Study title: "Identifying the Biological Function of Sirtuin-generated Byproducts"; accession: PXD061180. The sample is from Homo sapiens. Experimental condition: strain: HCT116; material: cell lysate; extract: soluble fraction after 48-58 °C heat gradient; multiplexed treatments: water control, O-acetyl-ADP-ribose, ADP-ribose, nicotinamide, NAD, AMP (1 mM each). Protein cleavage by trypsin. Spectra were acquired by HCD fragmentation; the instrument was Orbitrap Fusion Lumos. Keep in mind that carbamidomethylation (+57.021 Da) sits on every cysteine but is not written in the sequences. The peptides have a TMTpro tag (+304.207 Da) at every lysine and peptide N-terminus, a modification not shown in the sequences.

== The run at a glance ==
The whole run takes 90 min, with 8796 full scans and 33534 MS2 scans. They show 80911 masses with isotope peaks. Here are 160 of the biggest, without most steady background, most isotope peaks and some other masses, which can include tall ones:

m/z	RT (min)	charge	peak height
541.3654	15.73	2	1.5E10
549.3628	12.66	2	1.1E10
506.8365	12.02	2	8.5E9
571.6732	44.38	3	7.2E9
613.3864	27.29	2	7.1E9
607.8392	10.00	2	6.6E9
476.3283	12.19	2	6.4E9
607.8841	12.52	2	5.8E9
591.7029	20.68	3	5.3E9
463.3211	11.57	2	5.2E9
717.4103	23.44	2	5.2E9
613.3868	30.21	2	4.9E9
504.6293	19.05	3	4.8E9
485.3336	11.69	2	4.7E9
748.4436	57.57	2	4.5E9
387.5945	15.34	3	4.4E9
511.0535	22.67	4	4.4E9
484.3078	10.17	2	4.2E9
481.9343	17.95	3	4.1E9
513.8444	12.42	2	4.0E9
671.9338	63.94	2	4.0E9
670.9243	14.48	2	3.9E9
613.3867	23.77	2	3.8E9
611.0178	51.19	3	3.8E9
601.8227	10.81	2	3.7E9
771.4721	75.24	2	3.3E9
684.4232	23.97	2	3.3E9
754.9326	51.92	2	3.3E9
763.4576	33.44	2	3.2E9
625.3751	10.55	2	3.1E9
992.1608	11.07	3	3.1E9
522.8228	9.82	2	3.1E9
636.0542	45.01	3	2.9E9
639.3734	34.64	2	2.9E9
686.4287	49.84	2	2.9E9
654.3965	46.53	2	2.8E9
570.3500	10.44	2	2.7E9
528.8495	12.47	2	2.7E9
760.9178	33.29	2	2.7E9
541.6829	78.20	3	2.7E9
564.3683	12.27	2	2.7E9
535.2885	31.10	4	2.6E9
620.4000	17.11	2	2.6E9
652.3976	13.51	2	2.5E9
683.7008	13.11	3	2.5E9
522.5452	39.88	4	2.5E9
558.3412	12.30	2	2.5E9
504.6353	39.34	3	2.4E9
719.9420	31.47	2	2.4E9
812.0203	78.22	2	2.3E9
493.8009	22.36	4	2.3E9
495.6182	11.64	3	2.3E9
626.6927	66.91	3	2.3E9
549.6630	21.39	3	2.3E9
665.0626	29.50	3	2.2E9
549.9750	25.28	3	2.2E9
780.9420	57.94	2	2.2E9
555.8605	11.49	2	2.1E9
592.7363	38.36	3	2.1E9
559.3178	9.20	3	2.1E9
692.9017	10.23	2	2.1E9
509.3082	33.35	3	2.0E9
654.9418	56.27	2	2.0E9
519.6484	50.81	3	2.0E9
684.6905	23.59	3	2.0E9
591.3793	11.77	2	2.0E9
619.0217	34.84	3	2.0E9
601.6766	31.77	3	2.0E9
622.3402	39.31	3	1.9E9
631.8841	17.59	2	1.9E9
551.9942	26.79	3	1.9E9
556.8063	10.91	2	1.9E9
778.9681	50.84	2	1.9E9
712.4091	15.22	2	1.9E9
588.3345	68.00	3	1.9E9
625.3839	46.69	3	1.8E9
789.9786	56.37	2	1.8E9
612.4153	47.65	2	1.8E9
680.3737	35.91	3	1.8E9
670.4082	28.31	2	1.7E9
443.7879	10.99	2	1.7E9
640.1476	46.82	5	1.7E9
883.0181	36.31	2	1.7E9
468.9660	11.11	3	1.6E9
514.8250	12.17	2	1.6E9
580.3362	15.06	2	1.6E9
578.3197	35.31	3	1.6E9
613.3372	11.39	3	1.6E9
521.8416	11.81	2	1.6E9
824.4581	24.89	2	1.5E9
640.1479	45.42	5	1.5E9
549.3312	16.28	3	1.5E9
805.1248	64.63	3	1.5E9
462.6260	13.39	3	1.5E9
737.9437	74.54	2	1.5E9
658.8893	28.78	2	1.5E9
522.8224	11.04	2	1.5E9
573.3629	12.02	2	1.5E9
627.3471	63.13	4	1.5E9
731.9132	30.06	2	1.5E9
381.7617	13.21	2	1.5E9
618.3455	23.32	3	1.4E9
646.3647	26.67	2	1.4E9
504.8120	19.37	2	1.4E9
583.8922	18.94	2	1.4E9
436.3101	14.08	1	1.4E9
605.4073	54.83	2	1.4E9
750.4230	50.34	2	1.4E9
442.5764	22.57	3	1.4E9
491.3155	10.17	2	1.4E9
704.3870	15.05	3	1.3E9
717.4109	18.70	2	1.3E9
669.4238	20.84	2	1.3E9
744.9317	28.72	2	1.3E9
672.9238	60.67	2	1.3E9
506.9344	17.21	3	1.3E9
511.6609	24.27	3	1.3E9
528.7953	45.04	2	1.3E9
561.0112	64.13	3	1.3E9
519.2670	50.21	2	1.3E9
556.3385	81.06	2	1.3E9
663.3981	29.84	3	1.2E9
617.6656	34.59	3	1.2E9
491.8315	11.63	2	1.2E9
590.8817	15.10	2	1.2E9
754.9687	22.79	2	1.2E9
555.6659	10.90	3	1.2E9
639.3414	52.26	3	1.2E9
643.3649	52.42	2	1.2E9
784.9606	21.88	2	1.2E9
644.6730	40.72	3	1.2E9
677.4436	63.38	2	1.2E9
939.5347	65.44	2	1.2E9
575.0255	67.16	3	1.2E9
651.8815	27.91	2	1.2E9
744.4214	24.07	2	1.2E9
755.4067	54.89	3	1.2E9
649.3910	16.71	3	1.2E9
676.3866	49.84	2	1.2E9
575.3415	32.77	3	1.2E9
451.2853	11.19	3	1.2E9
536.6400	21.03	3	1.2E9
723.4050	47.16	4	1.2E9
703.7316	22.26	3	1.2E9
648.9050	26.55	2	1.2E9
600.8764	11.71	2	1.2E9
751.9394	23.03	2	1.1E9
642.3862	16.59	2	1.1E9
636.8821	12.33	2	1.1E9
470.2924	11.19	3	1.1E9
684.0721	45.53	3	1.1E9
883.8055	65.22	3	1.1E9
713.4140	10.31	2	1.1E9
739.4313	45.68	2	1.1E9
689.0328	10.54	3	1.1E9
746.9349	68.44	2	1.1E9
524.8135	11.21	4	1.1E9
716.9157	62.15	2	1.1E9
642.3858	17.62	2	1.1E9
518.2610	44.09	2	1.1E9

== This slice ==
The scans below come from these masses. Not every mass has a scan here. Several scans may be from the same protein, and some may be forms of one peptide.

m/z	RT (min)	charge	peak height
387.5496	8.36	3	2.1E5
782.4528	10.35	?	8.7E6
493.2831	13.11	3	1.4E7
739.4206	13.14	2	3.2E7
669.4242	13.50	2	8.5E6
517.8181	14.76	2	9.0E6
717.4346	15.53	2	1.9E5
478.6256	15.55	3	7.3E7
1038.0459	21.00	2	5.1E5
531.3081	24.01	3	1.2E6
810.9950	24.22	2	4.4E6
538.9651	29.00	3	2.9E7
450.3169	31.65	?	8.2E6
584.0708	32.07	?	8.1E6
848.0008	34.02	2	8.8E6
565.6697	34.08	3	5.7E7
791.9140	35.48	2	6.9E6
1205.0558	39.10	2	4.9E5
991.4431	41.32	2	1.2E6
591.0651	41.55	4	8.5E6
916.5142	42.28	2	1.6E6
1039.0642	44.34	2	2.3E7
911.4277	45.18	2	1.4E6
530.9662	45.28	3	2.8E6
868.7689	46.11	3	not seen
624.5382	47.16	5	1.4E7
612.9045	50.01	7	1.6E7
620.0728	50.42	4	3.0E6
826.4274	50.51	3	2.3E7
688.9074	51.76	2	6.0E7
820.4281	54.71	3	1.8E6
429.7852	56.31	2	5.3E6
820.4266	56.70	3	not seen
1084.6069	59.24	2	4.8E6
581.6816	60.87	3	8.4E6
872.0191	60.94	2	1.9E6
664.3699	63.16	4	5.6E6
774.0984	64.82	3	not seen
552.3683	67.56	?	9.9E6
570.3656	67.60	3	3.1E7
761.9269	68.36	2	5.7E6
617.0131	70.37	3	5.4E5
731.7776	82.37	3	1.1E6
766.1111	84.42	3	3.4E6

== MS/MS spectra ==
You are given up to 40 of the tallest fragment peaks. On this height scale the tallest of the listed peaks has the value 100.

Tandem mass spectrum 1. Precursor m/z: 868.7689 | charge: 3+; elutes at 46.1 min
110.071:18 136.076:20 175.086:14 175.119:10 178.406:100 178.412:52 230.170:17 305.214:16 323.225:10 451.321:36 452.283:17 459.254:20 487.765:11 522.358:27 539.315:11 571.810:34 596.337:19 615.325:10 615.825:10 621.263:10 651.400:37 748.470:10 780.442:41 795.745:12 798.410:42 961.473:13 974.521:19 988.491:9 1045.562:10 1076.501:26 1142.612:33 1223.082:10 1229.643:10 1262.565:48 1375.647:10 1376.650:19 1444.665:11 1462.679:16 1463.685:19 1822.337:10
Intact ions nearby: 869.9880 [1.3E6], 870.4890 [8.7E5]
Putative IDs:
  FSGW(+15.99)YDADLSPAGHEEAK, good, 90%
Ions assigned:
* 110.071 = immonium H
* 136.076 = immonium Y
* 305.214 = whole tag
* 451.321 = y1
* 452.283 = b1
* 459.254 = y5++
* 487.765 = y6++
* 522.358 = y2
* 539.315 = b2
* 571.810 = y8++
* 596.337 = b3
* 615.325 = y9++
* 615.825 = y9++ 13C
* 621.263 = internal PAGHEE
* 651.400 = y3
* 780.442 = y4
* 798.410 = b4
* 961.473 = b5
* 974.521 = y6
* 1045.562 = y7
* 1076.501 = b6
* 1142.612 = y8
* 1229.643 = y9
* 1262.565 = b8
* 1375.647 = b9
* 1444.665 = b10-H2O
* 1462.679 = b10
* 1463.685 = b10 13C

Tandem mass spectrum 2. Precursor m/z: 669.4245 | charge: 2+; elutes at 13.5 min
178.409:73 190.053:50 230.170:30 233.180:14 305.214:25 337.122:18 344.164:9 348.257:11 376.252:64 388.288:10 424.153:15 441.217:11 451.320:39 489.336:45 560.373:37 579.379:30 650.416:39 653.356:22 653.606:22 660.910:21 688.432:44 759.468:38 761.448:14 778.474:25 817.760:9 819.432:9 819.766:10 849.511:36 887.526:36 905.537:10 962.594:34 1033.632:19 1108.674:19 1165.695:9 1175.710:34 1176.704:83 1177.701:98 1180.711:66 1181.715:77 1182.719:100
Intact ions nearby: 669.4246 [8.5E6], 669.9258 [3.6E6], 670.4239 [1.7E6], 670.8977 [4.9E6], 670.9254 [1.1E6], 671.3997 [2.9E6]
Putative IDs:
  ALAQAQK, tentative, 40%
  AALQAQK, speculative, 30%
These differ by one swap of neighbours.
Ions assigned for the leading candidate:
* 305.214 = whole tag
* 348.257 = a1
* 376.252 = b1
* 451.320 = y1
* 489.336 = b2
* 560.373 = b3
* 579.379 = y2
* 650.416 = y3
* 660.910 = precursor-NH3++
* 688.432 = b4
* 759.468 = b5
* 761.448 = y4-NH3
* 778.474 = y4
* 849.511 = y5
* 887.526 = b6
* 962.594 = y6

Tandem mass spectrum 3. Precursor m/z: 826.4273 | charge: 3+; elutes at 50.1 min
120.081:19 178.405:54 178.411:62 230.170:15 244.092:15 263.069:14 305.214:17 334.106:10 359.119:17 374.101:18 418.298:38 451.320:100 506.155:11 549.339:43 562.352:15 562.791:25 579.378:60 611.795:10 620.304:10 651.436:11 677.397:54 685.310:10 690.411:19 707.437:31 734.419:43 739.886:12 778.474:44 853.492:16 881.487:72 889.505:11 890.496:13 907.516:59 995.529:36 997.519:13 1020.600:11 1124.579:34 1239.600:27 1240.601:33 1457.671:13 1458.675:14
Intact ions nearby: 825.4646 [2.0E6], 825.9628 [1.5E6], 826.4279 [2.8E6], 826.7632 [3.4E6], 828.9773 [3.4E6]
Putative IDs:
  YADLTEDQLPSCESLK, good, 90%
Ions assigned:
* 305.214 = whole tag
* 451.320 = y1
* 651.436 = y3
* 997.519 = b6
* 1124.579 = y7
* 1240.601 = b8

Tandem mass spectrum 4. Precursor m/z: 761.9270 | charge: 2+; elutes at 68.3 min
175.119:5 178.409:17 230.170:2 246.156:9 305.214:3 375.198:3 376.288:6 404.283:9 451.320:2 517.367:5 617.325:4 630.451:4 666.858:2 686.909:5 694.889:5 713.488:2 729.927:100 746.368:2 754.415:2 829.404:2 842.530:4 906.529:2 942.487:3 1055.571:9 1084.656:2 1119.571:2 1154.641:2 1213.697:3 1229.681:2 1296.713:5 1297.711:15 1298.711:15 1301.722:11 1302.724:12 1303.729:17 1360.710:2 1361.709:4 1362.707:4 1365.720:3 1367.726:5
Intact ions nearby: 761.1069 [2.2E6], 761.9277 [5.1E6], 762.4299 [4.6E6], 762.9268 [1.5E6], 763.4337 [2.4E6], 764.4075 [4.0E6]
Putative IDs:
  VLLM(+15.99)ELEEAR, firm, 99%
Ions assigned:
* 175.119 = y1
* 246.156 = y2
* 305.214 = whole tag
* 375.198 = y3
* 376.288 = a1
* 404.283 = b1
* 517.367 = b2
* 617.325 = y5
* 630.451 = b3
* 713.488 = b4-CH4SO
* 729.927 = precursor-CH4SO++
* 746.368 = y6
* 829.404 = y7-CH4SO
* 842.530 = b5-CH4SO
* 906.529 = b5
* 942.487 = y8-CH4SO
* 1055.571 = y9-CH4SO
* 1084.656 = b7-CH4SO
* 1119.571 = y9
* 1213.697 = b8-CH4SO

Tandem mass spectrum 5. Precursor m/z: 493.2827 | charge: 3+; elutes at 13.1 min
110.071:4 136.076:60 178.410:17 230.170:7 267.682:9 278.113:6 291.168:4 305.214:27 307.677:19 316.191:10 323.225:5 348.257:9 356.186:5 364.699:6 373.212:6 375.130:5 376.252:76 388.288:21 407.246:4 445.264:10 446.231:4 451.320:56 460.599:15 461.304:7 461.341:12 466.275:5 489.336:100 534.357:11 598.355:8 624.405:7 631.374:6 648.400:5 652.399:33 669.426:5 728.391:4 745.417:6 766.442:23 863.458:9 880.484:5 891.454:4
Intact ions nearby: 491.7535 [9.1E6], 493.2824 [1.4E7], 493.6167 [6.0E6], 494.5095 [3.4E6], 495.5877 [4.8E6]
Putative IDs:
  AIYNNM(+15.99)K, firm, 99%
Ions assigned:
* 136.076 = immonium Y
* 278.113 = internal YN
* 291.168 = y2-NH3++
* 305.214 = whole tag
* 348.257 = a1
* 376.252 = b1
* 451.320 = y1
* 461.341 = a2
* 489.336 = b2
* 534.357 = y2-CH4SO
* 598.355 = y2
* 624.405 = a3
* 648.400 = y3-CH4SO
* 652.399 = b3
* 766.442 = b4
* 863.458 = b5-NH3
* 880.484 = b5

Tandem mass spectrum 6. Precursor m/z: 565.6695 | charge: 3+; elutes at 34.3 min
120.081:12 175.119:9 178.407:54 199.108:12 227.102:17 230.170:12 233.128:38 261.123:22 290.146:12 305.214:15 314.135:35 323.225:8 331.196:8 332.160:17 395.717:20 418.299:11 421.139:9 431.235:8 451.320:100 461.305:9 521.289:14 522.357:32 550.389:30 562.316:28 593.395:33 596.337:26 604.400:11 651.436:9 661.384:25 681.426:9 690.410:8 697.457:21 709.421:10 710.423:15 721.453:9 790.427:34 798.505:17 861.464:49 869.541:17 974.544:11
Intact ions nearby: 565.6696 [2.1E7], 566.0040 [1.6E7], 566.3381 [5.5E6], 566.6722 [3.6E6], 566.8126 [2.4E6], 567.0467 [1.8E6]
Putative IDs:
  AADVEALQAAK, firm, 99%
Ions assigned:
* 305.214 = whole tag
* 451.320 = y1
* 522.357 = y2
* 562.316 = b3
* 593.395 = y3
* 661.384 = b4
* 721.453 = y4
* 790.427 = b5
* 861.464 = b6
* 974.544 = b7

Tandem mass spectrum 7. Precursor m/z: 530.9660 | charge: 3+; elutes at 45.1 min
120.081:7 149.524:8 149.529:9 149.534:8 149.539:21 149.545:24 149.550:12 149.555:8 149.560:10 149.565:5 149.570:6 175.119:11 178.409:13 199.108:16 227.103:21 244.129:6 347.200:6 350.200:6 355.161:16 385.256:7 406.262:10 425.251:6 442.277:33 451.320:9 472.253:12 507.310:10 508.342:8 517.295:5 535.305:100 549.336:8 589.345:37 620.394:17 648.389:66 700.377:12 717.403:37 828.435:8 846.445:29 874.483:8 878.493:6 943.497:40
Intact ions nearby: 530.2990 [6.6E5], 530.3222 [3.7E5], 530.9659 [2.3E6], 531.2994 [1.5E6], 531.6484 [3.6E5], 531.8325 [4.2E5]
Putative IDs:
  TEIPEQFGPIR, firm, 99%
Ions assigned:
* 120.081 = immonium F
* 175.119 = y1
* 199.108 = internal PE-CO
* 227.103 = internal PE
* 355.161 = internal PEQ
* 385.256 = y3
* 406.262 = b1
* 425.251 = y4-NH3
* 442.277 = y4
* 472.253 = y8++
* 507.310 = a2
* 517.295 = b2-H2O
* 535.305 = b2
* 589.345 = y5
* 620.394 = a3
* 648.389 = b3
* 700.377 = y6-NH3
* 717.403 = y6
* 828.435 = y7-H2O
* 846.445 = y7
* 874.483 = b5
* 943.497 = y8

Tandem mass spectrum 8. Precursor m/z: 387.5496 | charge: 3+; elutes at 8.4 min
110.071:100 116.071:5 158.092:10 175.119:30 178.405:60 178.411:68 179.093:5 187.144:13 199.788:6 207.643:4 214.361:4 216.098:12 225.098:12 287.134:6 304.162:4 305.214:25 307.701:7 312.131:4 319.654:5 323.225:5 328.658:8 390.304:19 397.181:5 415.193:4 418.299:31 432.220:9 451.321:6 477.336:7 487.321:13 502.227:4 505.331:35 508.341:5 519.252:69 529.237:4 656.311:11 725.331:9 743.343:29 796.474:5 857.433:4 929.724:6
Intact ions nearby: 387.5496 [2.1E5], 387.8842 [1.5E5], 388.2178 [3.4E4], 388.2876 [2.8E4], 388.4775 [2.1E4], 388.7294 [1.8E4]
Putative IDs:
  LSHSQER, firm, 99%
Ions assigned:
* 110.071 = immonium H
* 158.092 = y1-NH3
* 175.119 = y1
* 216.098 = internal SQ
* 225.098 = internal SH
* 287.134 = y2-NH3
* 304.162 = y2
* 305.214 = whole tag
* 312.131 = internal SHS
* 319.654 = y5-H2O++
* 328.658 = y5++
* 390.304 = a1
* 415.193 = y3-NH3
* 418.299 = b1
* 432.220 = y3
* 477.336 = a2
* 487.321 = b2-H2O
* 502.227 = y4-NH3
* 505.331 = b2
* 519.252 = y4
* 656.311 = y5
* 725.331 = y6-H2O
* 743.343 = y6

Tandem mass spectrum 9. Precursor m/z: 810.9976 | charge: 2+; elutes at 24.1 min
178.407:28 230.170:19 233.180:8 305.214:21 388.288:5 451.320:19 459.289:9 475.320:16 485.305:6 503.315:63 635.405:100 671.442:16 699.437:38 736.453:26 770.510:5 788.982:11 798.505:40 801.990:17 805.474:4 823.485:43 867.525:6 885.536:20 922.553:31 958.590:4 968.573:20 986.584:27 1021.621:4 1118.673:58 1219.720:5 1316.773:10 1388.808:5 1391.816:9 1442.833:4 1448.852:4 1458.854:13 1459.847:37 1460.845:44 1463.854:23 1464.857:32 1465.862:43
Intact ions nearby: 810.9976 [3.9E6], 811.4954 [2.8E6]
Putative IDs:
  PTPVVSTPSK, firm, 99%
Ions assigned:
* 305.214 = whole tag
* 451.320 = y1
* 475.320 = a2
* 485.305 = b2-H2O
* 503.315 = b2
* 635.405 = y3
* 671.442 = a4
* 699.437 = b4
* 736.453 = y4
* 770.510 = a5
* 798.505 = b5
* 801.990 = precursor-H2O++
* 805.474 = y5-H2O
* 823.485 = y5
* 867.525 = b6-H2O
* 885.536 = b6
* 922.553 = y6
* 958.590 = a7
* 968.573 = b7-H2O
* 986.584 = b7
* 1021.621 = y7
* 1118.673 = y8
* 1219.720 = y9

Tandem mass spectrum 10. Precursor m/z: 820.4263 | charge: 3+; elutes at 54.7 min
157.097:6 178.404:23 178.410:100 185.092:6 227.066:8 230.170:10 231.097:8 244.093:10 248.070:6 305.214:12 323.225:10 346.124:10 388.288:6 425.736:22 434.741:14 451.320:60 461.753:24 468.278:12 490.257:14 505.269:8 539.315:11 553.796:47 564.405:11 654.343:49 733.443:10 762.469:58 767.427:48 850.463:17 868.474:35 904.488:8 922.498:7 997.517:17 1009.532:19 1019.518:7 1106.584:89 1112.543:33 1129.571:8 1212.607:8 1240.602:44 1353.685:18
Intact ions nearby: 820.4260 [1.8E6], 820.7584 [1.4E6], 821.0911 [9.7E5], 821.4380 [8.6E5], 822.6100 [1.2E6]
Putative IDs:
  YADLTEDQLPSCES(-18.01)LK, tentative, 45%
  YADLTEDQLPSCE(-18.01)SLK, tentative, 40%
Localization is not certain.
Ions assigned for the leading candidate:
* 157.097 = internal PS-CO
* 185.092 = internal PS
* 231.097 = internal TE
* 244.093 = internal DQ
* 248.070 = internal SC
* 305.214 = whole tag
* 346.124 = internal TED
* 451.320 = y1
* 461.753 = y5++
* 468.278 = b1
* 505.269 = y6++
* 539.315 = b2
* 553.796 = y7++
* 564.405 = y2
* 654.343 = b3
* 762.469 = y4
* 767.427 = b4
* 850.463 = b5-H2O
* 868.474 = b5
* 904.488 = y5-H2O
* 922.498 = y5
* 997.517 = b6
* 1009.532 = y6
* 1106.584 = y7
* 1112.543 = b7
* 1212.607 = a8
* 1240.602 = b8
* 1353.685 = b9

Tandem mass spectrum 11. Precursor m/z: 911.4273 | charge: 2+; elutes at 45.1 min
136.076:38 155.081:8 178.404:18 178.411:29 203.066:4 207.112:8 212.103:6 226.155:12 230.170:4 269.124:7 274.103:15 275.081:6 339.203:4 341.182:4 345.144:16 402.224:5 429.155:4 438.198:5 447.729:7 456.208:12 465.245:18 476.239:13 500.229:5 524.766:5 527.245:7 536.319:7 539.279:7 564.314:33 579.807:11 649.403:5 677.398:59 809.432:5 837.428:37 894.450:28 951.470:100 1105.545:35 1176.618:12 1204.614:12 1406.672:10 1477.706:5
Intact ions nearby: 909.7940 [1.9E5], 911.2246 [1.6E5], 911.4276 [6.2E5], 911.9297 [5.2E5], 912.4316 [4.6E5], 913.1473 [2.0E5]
Putative IDs:
  CVICGGPGVSDAYY, firm, 99%
Ions assigned:
* 136.076 = immonium Y
* 155.081 = internal GP
* 203.066 = internal SD
* 212.103 = internal GGP
* 269.124 = internal GGPG
* 274.103 = internal SDA
* 275.081 = internal CGG
* 341.182 = internal PGVS
* 345.144 = y2
* 456.208 = internal PGVSD
* 465.245 = b1
* 527.245 = internal PGVSDA
* 536.319 = a2
* 564.314 = b2
* 649.403 = a3
* 677.398 = b3
* 809.432 = a4
* 837.428 = b4
* 894.450 = b5
* 951.470 = b6
* 1105.545 = b8
* 1176.618 = a9
* 1204.614 = b9
* 1406.672 = b11
* 1477.706 = b12

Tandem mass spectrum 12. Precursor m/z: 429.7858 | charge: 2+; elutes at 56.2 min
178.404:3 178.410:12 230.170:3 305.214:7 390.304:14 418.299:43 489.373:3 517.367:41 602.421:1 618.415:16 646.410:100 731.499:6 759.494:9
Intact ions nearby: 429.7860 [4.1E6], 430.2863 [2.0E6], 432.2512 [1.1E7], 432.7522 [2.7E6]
Putative IDs: unidentified

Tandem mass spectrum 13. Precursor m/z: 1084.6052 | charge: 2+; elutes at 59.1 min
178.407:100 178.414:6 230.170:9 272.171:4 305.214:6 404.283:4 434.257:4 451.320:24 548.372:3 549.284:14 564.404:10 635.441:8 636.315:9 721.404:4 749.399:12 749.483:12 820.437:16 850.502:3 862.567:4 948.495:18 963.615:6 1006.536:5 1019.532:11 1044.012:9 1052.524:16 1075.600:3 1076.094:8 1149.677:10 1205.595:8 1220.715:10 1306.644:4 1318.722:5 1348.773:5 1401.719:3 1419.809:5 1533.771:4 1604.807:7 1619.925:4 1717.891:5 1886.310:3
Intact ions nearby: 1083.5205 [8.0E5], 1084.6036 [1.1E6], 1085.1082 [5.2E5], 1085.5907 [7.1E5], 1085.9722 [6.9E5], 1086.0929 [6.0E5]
Putative IDs:
  EDSLAQAGETINALK, firm, 99%
Ions assigned:
* 305.214 = whole tag
* 434.257 = b1
* 451.320 = y1
* 549.284 = b2
* 564.404 = y2
* 635.441 = y3
* 636.315 = b3
* 721.404 = a4
* 749.399 = b4
* 749.483 = y4
* 820.437 = b5
* 862.567 = y5
* 948.495 = b6
* 963.615 = y6
* 1019.532 = b7
* 1075.600 = precursor-H2O++
* 1076.094 = precursor-NH3++
* 1149.677 = y8
* 1205.595 = b9
* 1220.715 = y9
* 1306.644 = b10
* 1348.773 = y10
* 1401.719 = b11-H2O
* 1419.809 = y11
* 1533.771 = b12
* 1604.807 = b13
* 1619.925 = y13
* 1717.891 = b14

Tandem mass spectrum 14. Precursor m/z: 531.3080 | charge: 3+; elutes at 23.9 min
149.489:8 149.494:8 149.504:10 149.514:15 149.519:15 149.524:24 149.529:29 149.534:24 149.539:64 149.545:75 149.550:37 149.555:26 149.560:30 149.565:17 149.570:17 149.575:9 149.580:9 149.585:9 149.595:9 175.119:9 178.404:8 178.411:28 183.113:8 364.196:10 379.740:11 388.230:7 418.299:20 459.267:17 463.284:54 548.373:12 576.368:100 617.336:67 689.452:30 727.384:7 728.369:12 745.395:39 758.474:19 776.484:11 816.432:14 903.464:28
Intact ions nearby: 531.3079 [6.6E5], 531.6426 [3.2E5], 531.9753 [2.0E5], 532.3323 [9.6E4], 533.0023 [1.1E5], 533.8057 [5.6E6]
Putative IDs:
  SAILSAQSAANVR, firm, 99%
Ions assigned:
* 175.119 = y1
* 364.196 = y7-H2O++
* 388.230 = y3
* 459.267 = y4
* 463.284 = b2
* 548.373 = a3
* 576.368 = b3
* 617.336 = y6
* 689.452 = b4
* 727.384 = y7-H2O
* 728.369 = y7-NH3
* 745.395 = y7
* 758.474 = b5-H2O
* 776.484 = b5
* 816.432 = y8
* 903.464 = y9

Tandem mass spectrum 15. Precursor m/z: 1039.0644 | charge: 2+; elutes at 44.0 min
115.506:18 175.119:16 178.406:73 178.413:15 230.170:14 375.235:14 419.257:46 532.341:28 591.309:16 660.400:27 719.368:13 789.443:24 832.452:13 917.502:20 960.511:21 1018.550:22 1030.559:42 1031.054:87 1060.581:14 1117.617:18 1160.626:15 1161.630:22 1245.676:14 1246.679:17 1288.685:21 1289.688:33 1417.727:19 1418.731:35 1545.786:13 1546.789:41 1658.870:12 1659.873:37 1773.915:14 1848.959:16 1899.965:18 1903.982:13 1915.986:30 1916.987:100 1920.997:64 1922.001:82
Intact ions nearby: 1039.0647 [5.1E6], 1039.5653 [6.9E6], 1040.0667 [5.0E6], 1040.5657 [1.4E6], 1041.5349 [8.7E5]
Putative IDs:
  NLQEQTVQLQSELSR, firm, 99%
Ions assigned:
* 175.119 = y1
* 375.235 = y3
* 419.257 = b1
* 532.341 = b2
* 591.309 = y5
* 660.400 = b3
* 719.368 = y6
* 789.443 = b4
* 832.452 = y7
* 917.502 = b5
* 960.511 = y8
* 1018.550 = b6
* 1030.559 = precursor-NH3++
* 1031.054 = precursor-NH3++ 13C
* 1117.617 = b7
* 1160.626 = y10
* 1161.630 = y10 13C
* 1245.676 = b8
* 1246.679 = b8 13C
* 1288.685 = y11
* 1417.727 = y12
* 1545.786 = y13
* 1658.870 = y14

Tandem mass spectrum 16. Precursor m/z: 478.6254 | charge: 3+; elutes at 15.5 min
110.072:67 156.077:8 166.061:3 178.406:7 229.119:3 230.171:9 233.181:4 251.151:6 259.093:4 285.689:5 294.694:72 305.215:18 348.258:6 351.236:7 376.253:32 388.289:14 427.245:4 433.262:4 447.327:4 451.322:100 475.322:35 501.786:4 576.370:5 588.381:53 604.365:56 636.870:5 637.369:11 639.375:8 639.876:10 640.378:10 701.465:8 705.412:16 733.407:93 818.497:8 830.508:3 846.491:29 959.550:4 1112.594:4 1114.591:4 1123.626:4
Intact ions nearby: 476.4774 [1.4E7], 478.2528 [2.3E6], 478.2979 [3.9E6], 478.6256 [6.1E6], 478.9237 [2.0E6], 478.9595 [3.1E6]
Putative IDs:
  AVEELHK, firm, 99%
Ions assigned:
* 110.072 = immonium H
* 229.119 = internal VE
* 251.151 = internal LH
* 259.093 = internal EE
* 294.694 = y2++
* 305.215 = whole tag
* 348.258 = a1
* 351.236 = y3++
* 376.253 = b1
* 447.327 = a2
* 451.322 = y1
* 475.322 = b2
* 576.370 = a3
* 588.381 = y2
* 604.365 = b3
* 701.465 = y3
* 705.412 = a4
* 733.407 = b4
* 818.497 = a5
* 830.508 = y4
* 846.491 = b5
* 959.550 = y5

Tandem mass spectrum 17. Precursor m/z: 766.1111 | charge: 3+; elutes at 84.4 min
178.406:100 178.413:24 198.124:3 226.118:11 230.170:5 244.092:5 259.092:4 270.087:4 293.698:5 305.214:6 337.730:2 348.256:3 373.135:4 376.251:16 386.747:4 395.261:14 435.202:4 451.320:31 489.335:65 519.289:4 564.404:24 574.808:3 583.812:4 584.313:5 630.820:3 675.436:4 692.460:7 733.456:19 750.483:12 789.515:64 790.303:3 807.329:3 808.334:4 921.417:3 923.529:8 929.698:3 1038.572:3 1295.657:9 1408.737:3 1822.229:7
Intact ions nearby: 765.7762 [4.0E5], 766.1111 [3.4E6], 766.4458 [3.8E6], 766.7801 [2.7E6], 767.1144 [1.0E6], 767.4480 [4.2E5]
Putative IDs:
  ALPFW(+3.99)NEEIVPQIK, good, 90%
Ions assigned:
* 198.124 = internal PQ-CO
* 226.118 = internal PQ
* 244.092 = internal NE
* 259.092 = internal EE
* 305.214 = whole tag
* 348.256 = a1
* 373.135 = internal NEE
* 376.251 = b1
* 386.747 = y4-NH3++
* 395.261 = y4++
* 435.202 = internal PFW(+3.99)
* 451.320 = y1
* 489.335 = b2
* 564.404 = y2
* 675.436 = y3-NH3
* 692.460 = y3
* 733.456 = b4
* 789.515 = y4
* 807.329 = internal PFW(+3.99)NEE
* 923.529 = b5
* 1295.657 = b8
* 1408.737 = b9

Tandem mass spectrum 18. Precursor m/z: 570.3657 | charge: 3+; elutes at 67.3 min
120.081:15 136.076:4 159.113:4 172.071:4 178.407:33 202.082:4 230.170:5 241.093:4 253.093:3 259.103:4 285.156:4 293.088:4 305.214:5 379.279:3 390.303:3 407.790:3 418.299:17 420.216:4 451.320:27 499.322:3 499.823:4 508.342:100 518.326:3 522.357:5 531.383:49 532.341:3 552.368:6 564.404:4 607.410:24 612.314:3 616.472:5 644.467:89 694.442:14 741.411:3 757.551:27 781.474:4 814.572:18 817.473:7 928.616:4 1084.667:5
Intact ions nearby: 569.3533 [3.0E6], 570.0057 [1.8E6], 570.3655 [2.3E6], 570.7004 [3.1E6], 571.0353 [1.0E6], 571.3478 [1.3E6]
Putative IDs:
  LLIIGNSSVGK, speculative, 35%
  LLLIGNSSVGK, speculative, 30%
  ILIIGNSSVGK, speculative, 30%
I/L variants: identical fragment masses.
Ions assigned for the leading candidate:
* 172.071 = internal GN
* 202.082 = internal NS
* 241.093 = internal GNS-H2O
* 259.103 = internal GNS
* 285.156 = internal IGN
* 305.214 = whole tag
* 390.303 = a1
* 418.299 = b1
* 451.320 = y1
* 508.342 = y2
* 531.383 = b2
* 607.410 = y3
* 616.472 = a3
* 644.467 = b3
* 694.442 = y4
* 757.551 = b4
* 781.474 = y5
* 814.572 = b5
* 928.616 = b6
* 1084.667 = b8-H2O

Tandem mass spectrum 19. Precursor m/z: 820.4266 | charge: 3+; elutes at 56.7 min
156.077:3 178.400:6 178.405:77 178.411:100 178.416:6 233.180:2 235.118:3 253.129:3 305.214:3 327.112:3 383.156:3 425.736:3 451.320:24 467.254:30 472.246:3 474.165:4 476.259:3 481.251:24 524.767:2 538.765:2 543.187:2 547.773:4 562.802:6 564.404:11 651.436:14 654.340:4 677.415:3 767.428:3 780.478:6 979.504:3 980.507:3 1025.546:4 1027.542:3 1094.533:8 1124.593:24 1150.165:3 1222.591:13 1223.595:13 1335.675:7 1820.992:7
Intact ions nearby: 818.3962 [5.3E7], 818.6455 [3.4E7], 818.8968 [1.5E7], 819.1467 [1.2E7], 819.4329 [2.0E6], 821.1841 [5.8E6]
Compared with scan 3, this peptide measures about 18.00 Da lighter. The peaks in common include that scan's y1, y3 and y7. Shifted by that mass: scan 3's b6 to 979.504, b8 to 1222.591.
Putative IDs:
  YADLT(-18.01)EDQLPSCESLK, fair, 75%
  YADLTED(-18.01)QLPSCESLK, speculative, 5%
  YADLTE(-18.01)DQLPSCESLK, speculative, 5%
Localization is not certain.
Ions assigned for the leading candidate:
* 305.214 = whole tag
* 451.320 = y1
* 474.165 = internal PSCE
* 562.802 = y7++
* 564.404 = y2
* 651.436 = y3
* 654.340 = b3
* 767.428 = b4
* 780.478 = y4
* 979.504 = b6
* 980.507 = b6 13C
* 1027.542 = y6
* 1094.533 = b7
* 1124.593 = y7
* 1222.591 = b8
* 1223.595 = b8 13C
* 1335.675 = b9

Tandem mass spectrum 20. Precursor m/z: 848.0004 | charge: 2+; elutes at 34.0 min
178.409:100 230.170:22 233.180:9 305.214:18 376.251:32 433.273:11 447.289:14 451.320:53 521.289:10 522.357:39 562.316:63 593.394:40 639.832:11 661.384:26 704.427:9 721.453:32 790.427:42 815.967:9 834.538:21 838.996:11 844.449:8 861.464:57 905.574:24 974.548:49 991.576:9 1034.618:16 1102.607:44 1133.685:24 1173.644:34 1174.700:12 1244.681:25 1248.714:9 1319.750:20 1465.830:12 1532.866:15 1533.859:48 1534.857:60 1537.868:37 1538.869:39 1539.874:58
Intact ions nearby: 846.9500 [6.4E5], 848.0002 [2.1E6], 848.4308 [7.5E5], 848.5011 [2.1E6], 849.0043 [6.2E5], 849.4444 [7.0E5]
The same neutral mass as scan 6, at another charge and at about the same time. Shared peaks include scan 6's b4, b5, b6, b7, y1, y2, y3 and y4.
Putative IDs:
  AADVEALQAAK, firm, 99%
Ions assigned:
* 305.214 = whole tag
* 376.251 = b1
* 447.289 = b2
* 451.320 = y1
* 522.357 = y2
* 562.316 = b3
* 593.394 = y3
* 661.384 = b4
* 704.427 = y4-NH3
* 721.453 = y4
* 790.427 = b5
* 834.538 = y5
* 838.996 = precursor-H2O++
* 861.464 = b6
* 905.574 = y6
* 974.548 = b7
* 1034.618 = y7
* 1102.607 = b8
* 1133.685 = y8
* 1173.644 = b9
* 1244.681 = b10
* 1248.714 = y9
* 1319.750 = y10

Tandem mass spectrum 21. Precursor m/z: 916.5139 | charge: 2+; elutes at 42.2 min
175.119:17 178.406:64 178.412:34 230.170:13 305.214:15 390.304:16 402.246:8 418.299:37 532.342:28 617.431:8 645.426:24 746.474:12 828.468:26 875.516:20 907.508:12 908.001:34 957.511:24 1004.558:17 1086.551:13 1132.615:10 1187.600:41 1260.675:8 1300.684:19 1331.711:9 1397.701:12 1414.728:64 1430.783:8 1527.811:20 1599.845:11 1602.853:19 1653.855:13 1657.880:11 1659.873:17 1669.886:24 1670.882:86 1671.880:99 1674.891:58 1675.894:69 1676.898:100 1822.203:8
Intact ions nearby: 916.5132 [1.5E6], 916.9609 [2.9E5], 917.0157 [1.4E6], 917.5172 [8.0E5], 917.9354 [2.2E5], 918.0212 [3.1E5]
Putative IDs:
  LNITEEQQAVLNR, firm, 99%
Ions assigned:
* 175.119 = y1
* 305.214 = whole tag
* 390.304 = a1
* 402.246 = y3
* 418.299 = b1
* 532.342 = b2
* 617.431 = a3
* 645.426 = b3
* 746.474 = b4
* 828.468 = y7
* 875.516 = b5
* 907.508 = precursor-H2O++
* 908.001 = precursor-NH3++
* 957.511 = y8
* 1004.558 = b6
* 1086.551 = y9
* 1132.615 = b7
* 1187.600 = y10
* 1260.675 = b8
* 1300.684 = y11
* 1331.711 = b9
* 1397.701 = y12-NH3
* 1414.728 = y12
* 1430.783 = b10

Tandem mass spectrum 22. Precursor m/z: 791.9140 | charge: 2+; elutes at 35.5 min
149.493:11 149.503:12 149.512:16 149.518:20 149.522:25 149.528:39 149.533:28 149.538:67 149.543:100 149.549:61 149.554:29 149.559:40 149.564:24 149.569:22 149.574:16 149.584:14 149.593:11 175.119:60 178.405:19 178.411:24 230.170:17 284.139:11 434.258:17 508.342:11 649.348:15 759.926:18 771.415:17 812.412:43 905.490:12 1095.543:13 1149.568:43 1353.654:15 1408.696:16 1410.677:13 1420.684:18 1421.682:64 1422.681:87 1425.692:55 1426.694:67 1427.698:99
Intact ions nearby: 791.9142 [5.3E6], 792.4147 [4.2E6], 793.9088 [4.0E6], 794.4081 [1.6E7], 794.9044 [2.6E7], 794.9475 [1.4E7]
Putative IDs:
  EGGTYPWVVDR, firm, 99%
Ions assigned:
* 175.119 = y1
* 434.258 = b1
* 649.348 = b4
* 771.415 = y6
* 812.412 = b5
* 1095.543 = b7
* 1149.568 = y10
* 1408.696 = b10

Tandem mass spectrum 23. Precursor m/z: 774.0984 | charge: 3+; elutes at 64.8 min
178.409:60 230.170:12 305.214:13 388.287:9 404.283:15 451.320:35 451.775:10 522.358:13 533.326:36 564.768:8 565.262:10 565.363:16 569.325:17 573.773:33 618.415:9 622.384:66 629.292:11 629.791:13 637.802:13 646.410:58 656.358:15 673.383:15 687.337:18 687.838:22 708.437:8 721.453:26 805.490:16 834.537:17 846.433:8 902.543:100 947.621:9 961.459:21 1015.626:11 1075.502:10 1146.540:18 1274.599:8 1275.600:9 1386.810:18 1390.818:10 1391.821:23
Putative IDs:
  TYSW(+3.99)DNAQVILVGNK, tentative, 45%
  TYSW(+3.99)DNAQVLLVGNK, tentative, 45%
I/L variants: identical fragment masses.
Ions assigned for the leading candidate:
* 305.214 = whole tag
* 451.320 = y1
* 565.363 = y2
* 569.325 = b2
* 622.384 = y3
* 656.358 = b3
* 721.453 = y4
* 834.537 = y5
* 846.433 = b4
* 947.621 = y6
* 961.459 = b5
* 1075.502 = b6
* 1146.540 = b7
* 1274.599 = b8
* 1275.600 = b8 13C

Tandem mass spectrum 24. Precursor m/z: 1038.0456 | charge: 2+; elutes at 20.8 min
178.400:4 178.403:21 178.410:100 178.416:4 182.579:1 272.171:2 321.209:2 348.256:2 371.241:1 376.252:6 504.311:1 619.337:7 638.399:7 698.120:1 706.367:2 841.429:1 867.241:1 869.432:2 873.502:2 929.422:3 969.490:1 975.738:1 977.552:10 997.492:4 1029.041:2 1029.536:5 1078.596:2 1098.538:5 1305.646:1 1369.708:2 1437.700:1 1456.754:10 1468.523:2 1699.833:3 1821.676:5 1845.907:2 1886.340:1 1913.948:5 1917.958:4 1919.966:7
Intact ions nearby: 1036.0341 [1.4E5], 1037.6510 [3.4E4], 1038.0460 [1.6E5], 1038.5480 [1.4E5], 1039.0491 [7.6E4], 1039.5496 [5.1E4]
Putative IDs:
  AQDSYQTPQNPGIVPR, firm, 99%
Ions assigned:
* 272.171 = y2
* 348.256 = a1
* 371.241 = y3
* 376.252 = b1
* 504.311 = b2
* 619.337 = b3
* 638.399 = y6
* 706.367 = b4
* 869.432 = b5
* 969.490 = a6
* 977.552 = y9
* 997.492 = b6
* 1029.041 = precursor-H2O++
* 1029.536 = precursor-NH3++
* 1078.596 = y10
* 1098.538 = b7
* 1305.646 = b9-H2O
* 1437.700 = b10
* 1456.754 = y13
* 1699.833 = y15

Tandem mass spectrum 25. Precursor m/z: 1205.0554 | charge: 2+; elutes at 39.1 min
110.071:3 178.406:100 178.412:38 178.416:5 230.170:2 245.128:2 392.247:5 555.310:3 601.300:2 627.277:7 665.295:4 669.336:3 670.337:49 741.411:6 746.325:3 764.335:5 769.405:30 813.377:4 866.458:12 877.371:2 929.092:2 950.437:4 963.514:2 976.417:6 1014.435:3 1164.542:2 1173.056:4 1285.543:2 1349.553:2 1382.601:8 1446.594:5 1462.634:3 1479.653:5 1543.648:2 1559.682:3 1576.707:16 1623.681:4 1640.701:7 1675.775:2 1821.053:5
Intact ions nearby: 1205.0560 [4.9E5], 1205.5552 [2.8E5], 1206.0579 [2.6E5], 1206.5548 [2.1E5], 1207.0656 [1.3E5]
Putative IDs:
  SYDVPPPPM(+15.99)EPDHPFYSN, firm, 98%
Ions assigned:
* 110.071 = immonium H
* 392.247 = b1
* 555.310 = b2
* 627.277 = y5
* 665.295 = internal PPPPM(+15.99)E
* 670.337 = b3
* 741.411 = a4
* 746.325 = y6-H2O
* 764.335 = y6
* 769.405 = b4
* 866.458 = b5
* 963.514 = b6
* 976.417 = y8
* 1173.056 = precursor-CH4SO++
* 1285.543 = y11-CH4SO
* 1349.553 = y11
* 1382.601 = y12-CH4SO
* 1446.594 = y12
* 1479.653 = y13-CH4SO
* 1543.648 = y13
* 1576.707 = y14-CH4SO
* 1623.681 = y14-NH3
* 1640.701 = y14
* 1675.775 = y15-CH4SO

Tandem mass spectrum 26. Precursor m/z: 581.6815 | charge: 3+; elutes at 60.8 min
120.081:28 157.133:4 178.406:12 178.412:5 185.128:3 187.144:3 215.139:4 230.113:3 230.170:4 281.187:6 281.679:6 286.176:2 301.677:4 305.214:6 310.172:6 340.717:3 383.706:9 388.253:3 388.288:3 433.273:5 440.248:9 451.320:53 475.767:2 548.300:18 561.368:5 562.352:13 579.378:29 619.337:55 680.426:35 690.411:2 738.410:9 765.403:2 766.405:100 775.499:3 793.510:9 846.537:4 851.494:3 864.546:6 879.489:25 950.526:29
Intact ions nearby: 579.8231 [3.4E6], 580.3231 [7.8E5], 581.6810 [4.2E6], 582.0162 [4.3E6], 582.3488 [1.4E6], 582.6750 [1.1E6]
Putative IDs:
  QDAFLALTQK, firm, 99%
Ions assigned:
* 120.081 = immonium F
* 157.133 = internal LA-CO
* 185.128 = internal LA
* 187.144 = internal LT-CO
* 215.139 = internal LT
* 230.113 = internal TQ
* 281.679 = y2-NH3++
* 286.176 = internal ALT
* 305.214 = whole tag
* 340.717 = y3++
* 388.253 = y4-H2O++
* 433.273 = b1
* 451.320 = y1
* 548.300 = b2
* 561.368 = y2-H2O
* 562.352 = y2-NH3
* 579.378 = y2
* 619.337 = b3
* 680.426 = y3
* 738.410 = a4
* 766.405 = b4
* 775.499 = y4-H2O
* 793.510 = y4
* 846.537 = y5-H2O
* 851.494 = a5
* 864.546 = y5
* 879.489 = b5
* 950.526 = b6

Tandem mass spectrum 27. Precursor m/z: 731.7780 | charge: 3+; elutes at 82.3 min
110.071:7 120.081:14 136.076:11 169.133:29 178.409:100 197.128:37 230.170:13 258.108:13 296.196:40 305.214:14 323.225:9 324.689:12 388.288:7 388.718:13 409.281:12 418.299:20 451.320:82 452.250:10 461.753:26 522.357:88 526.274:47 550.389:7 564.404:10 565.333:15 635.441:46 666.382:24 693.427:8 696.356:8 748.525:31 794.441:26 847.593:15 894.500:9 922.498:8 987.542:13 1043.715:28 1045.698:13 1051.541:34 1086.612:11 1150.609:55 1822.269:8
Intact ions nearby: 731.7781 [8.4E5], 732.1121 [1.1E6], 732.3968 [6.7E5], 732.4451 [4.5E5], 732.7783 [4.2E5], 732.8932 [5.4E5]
Putative IDs:
  M(+15.99)LTQQEVPVVILAK, firm, 99%
Ions assigned:
* 169.133 = internal VP-CO
* 197.128 = internal VP
* 258.108 = internal QE
* 296.196 = internal VPV
* 305.214 = whole tag
* 409.281 = internal PVVI
* 451.320 = y1
* 452.250 = b1
* 522.357 = y2
* 565.333 = b2
* 635.441 = y3
* 666.382 = b3
* 748.525 = y4
* 794.441 = b4
* 847.593 = y5
* 894.500 = a5
* 922.498 = b5
* 987.542 = b6-CH4SO
* 1043.715 = y7
* 1051.541 = b6
* 1086.612 = b7-CH4SO
* 1150.609 = b7

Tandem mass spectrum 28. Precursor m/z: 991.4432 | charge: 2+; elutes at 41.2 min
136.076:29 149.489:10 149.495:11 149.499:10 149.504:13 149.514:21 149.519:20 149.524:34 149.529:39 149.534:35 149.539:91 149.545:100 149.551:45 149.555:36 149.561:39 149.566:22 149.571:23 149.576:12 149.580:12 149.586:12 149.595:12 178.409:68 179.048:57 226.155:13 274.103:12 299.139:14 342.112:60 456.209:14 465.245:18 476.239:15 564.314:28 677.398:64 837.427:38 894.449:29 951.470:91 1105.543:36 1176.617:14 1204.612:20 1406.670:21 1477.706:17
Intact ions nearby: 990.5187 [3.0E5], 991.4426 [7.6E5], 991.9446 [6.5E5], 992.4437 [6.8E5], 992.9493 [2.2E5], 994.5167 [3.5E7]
Compared with scan 11, the neutral mass is about 160.03 Da heavier. Recurring here: scan 11's b3, b4, b5, b6, b8, b9, b11 and b12.
Putative IDs:
  CVICGGPGVSDAYYC, firm, 99%
Ions assigned:
* 136.076 = immonium Y
* 179.048 = y1
* 274.103 = internal SDA
* 342.112 = y2
* 456.209 = internal PGVSD
* 465.245 = b1
* 564.314 = b2
* 677.398 = b3
* 837.427 = b4
* 894.449 = b5
* 951.470 = b6
* 1105.543 = b8
* 1176.617 = a9
* 1204.612 = b9
* 1406.670 = b11
* 1477.706 = b12

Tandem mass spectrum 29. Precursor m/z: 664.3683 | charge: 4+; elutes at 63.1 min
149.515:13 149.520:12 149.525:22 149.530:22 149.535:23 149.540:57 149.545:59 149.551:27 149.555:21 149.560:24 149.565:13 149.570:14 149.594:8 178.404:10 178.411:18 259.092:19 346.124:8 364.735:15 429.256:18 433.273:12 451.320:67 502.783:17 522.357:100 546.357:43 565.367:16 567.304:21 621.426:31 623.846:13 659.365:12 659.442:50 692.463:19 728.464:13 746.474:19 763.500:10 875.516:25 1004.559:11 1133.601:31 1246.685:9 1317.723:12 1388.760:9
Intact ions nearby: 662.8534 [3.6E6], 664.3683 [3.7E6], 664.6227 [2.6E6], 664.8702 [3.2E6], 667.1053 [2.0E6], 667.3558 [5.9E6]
Putative IDs:
  GAILSEEELAAM(+15.99)SPTAAAVAK, firm, 99%
Ions assigned:
* 259.092 = internal EE
* 346.124 = internal SEE
* 433.273 = b2
* 451.320 = y1
* 522.357 = y2
* 546.357 = b3
* 621.426 = y3
* 659.442 = b4
* 692.463 = y4
* 728.464 = b5-H2O
* 746.474 = b5
* 763.500 = y5
* 875.516 = b6
* 1004.559 = b7
* 1133.601 = b8
* 1246.685 = b9
* 1317.723 = b10
* 1388.760 = b11

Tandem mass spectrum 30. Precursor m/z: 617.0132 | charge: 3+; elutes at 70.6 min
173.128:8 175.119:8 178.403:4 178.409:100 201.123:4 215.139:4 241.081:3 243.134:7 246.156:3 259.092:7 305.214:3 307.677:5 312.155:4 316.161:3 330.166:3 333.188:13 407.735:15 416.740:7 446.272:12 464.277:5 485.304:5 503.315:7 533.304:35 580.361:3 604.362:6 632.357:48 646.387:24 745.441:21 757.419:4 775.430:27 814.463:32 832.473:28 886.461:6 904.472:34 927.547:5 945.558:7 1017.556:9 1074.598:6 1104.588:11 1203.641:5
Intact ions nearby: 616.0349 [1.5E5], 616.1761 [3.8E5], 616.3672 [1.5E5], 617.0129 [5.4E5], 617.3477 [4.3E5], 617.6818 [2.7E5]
Putative IDs:
  PTELSLEELSISAR, firm, 99%
Ions assigned:
* 173.128 = internal LS-CO
* 175.119 = y1
* 201.123 = internal LS
* 215.139 = internal EL-CO
* 241.081 = internal EE-H2O
* 243.134 = internal EL
* 246.156 = y2
* 259.092 = internal EE
* 305.214 = whole tag
* 312.155 = internal ELS-H2O
* 316.161 = y3-NH3
* 330.166 = internal ELS
* 333.188 = y3
* 446.272 = y4
* 485.304 = b2-H2O
* 503.315 = b2
* 533.304 = y5
* 604.362 = a3
* 632.357 = b3
* 646.387 = y6
* 745.441 = b4
* 757.419 = y7-H2O
* 775.430 = y7
* 814.463 = b5-H2O
* 832.473 = b5
* 886.461 = y8-H2O
* 904.472 = y8
* 927.547 = b6-H2O
* 945.558 = b6
* 1017.556 = y9
* 1074.598 = b7
* 1104.588 = y10
* 1203.641 = b8

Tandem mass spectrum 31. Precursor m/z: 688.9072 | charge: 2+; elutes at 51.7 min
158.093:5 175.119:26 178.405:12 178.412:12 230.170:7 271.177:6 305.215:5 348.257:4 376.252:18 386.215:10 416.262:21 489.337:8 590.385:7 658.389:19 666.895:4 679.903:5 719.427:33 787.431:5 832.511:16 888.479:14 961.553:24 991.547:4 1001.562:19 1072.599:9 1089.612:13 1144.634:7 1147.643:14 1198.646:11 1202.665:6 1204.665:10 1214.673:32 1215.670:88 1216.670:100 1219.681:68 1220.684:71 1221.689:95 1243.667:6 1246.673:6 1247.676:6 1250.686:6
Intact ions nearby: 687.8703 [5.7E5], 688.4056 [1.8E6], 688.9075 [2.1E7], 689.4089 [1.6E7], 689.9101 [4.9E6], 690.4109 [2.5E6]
Putative IDs:
  ALTELEQLR, firm, 99%
Ions assigned:
* 158.093 = y1-NH3
* 175.119 = y1
* 271.177 = y2-NH3
* 305.215 = whole tag
* 348.257 = a1
* 376.252 = b1
* 416.262 = y3
* 489.337 = b2
* 590.385 = b3
* 658.389 = y5
* 679.903 = precursor-H2O++
* 719.427 = b4
* 787.431 = y6
* 832.511 = b5
* 888.479 = y7
* 961.553 = b6
* 1001.562 = y8
* 1089.612 = b7

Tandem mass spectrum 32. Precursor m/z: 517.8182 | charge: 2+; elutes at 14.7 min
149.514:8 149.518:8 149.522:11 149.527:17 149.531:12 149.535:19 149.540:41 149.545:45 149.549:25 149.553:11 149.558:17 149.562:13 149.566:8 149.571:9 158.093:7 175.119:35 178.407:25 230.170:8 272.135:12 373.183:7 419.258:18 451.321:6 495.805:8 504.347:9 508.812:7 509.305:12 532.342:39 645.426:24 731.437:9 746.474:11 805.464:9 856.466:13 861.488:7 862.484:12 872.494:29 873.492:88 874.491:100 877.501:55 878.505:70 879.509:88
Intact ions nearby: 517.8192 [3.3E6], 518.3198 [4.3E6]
Putative IDs:
  NILTGGR, good, 95%
Ions assigned:
* 158.093 = y1-NH3
* 175.119 = y1
* 272.135 = y3-NH3
* 373.183 = y4-NH3
* 419.258 = b1
* 504.347 = a2
* 508.812 = precursor-H2O++
* 509.305 = precursor-NH3++
* 532.342 = b2
* 645.426 = b3
* 746.474 = b4

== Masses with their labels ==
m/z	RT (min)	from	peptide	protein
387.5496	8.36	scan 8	LSHSQER	TPR
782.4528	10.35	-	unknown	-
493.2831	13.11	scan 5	AIYNNM(+15.99)K	ATP2A2 (or a close relative)
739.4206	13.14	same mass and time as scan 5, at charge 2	AIYNNM(+15.99)K	ATP2A2 (or a close relative)
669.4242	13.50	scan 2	ALAQAQK (only a guess)	-
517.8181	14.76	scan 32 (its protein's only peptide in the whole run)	NILTGGR	RAB11B (rests on one peptide)
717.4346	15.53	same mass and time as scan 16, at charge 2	AVEELHK	TPR
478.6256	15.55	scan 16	AVEELHK	TPR
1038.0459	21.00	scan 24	AQDSYQTPQNPGIVPR	SMG1
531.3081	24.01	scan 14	SAILSAQSAANVR	CABIN1
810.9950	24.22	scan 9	PTPVVSTPSK	TPR
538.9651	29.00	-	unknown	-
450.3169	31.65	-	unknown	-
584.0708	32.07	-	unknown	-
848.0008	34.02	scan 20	AADVEALQAAK	TPR
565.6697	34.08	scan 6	AADVEALQAAK	TPR
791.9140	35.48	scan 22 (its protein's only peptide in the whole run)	EGGTYPWVVDR	TMEM104 (rests on one peptide)
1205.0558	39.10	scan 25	SYDVPPPPM(+15.99)EPDHPFYSN	PGAM1 (or a close relative)
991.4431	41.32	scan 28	CVICGGPGVSDAYYC	PHF5A
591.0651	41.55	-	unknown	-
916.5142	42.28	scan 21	LNITEEQQAVLNR	EML1
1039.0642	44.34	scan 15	NLQEQTVQLQSELSR	TPR
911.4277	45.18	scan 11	CVICGGPGVSDAYY	PHF5A
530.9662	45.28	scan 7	TEIPEQFGPIR	EML1
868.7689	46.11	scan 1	FSGW(+15.99)YDADLSPAGHEEAK	PGAM1
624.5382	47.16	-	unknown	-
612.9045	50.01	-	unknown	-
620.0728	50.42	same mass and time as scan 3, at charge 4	YADLTEDQLPSCESLK	PGAM1
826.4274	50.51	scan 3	YADLTEDQLPSCESLK	PGAM1
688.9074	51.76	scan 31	ALTELEQLR	TPR
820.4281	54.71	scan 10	YADLTEDQLPSCES(-18.01)LK (site uncertain)	PGAM1
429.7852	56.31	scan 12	unknown	-
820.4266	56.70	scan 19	YADLT(-18.01)EDQLPSCESLK (site uncertain)	PGAM1
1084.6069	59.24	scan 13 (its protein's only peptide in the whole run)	EDSLAQAGETINALK	MAD1L1 (rests on one peptide)
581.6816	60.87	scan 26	QDAFLALTQK	LARS2
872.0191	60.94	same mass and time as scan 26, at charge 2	QDAFLALTQK	LARS2
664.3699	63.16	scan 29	GAILSEEELAAM(+15.99)SPTAAAVAK	TPR
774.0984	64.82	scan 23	TYSW(+3.99)DNAQVILVGNK (I or L uncertain)	RAB3B (or a close relative)
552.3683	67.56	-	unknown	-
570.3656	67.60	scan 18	LLIIGNSSVGK (I or L uncertain)	RAB3B (or a close relative)
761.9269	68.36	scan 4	VLLM(+15.99)ELEEAR	TPR
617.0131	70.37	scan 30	PTELSLEELSISAR	CABIN1
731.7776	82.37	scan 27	M(+15.99)LTQQEVPVVILAK	LARS2
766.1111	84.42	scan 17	ALPFW(+3.99)NEEIVPQIK	PGAM1 (or a close relative)

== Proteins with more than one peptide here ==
- Scans 1, 3, 10, 17, 19 and 25: 4 peptides of Phosphoglycerate mutase 1 (PGAM1, P18669). These scans cover residues 22-39, 118-135, 142-157 and 163-176 of its 254 residues. 2 of the peptides could also come from a close relative.
- Scans 4, 6, 8, 9, 15, 16, 20, 29 and 31: 8 peptides of Nucleoprotein TPR (TPR, P12270). These scans cover residues 61-67, 306-312, 367-387, 502-511, 586-594, 1090-1100, 1513-1527 and 1671-1680 of its 2363 residues.
- Scans 7 and 21: 2 peptides of Echinoderm microtubule-associated protein-like 1 (EML1, O00423). These scans cover residues 66-78 and 497-507 of its 815 residues.
- Scans 11 and 28: 2 peptides of PHD finger-like domain-containing protein 5A (PHF5A, Q7RTV0). These scans cover residues 58-72 of its 110 residues.
- Scans 14 and 30: 2 peptides of Calcineurin-binding protein cabin-1 (CABIN1, Q9Y6J0). These scans cover residues 1794-1807 and 2174-2186 of its 2220 residues.
- Scans 18 and 23: 2 peptides of Ras-related protein Rab-3B (RAB3B, P20337). These scans cover residues 25-35 and 122-136 of its 219 residues. Each could also come from a close relative.
- Scans 26 and 27: 2 peptides of Leucine--tRNA ligase, mitochondrial (LARS2, Q15031). These scans cover residues 350-363 and 420-429 of its 903 residues.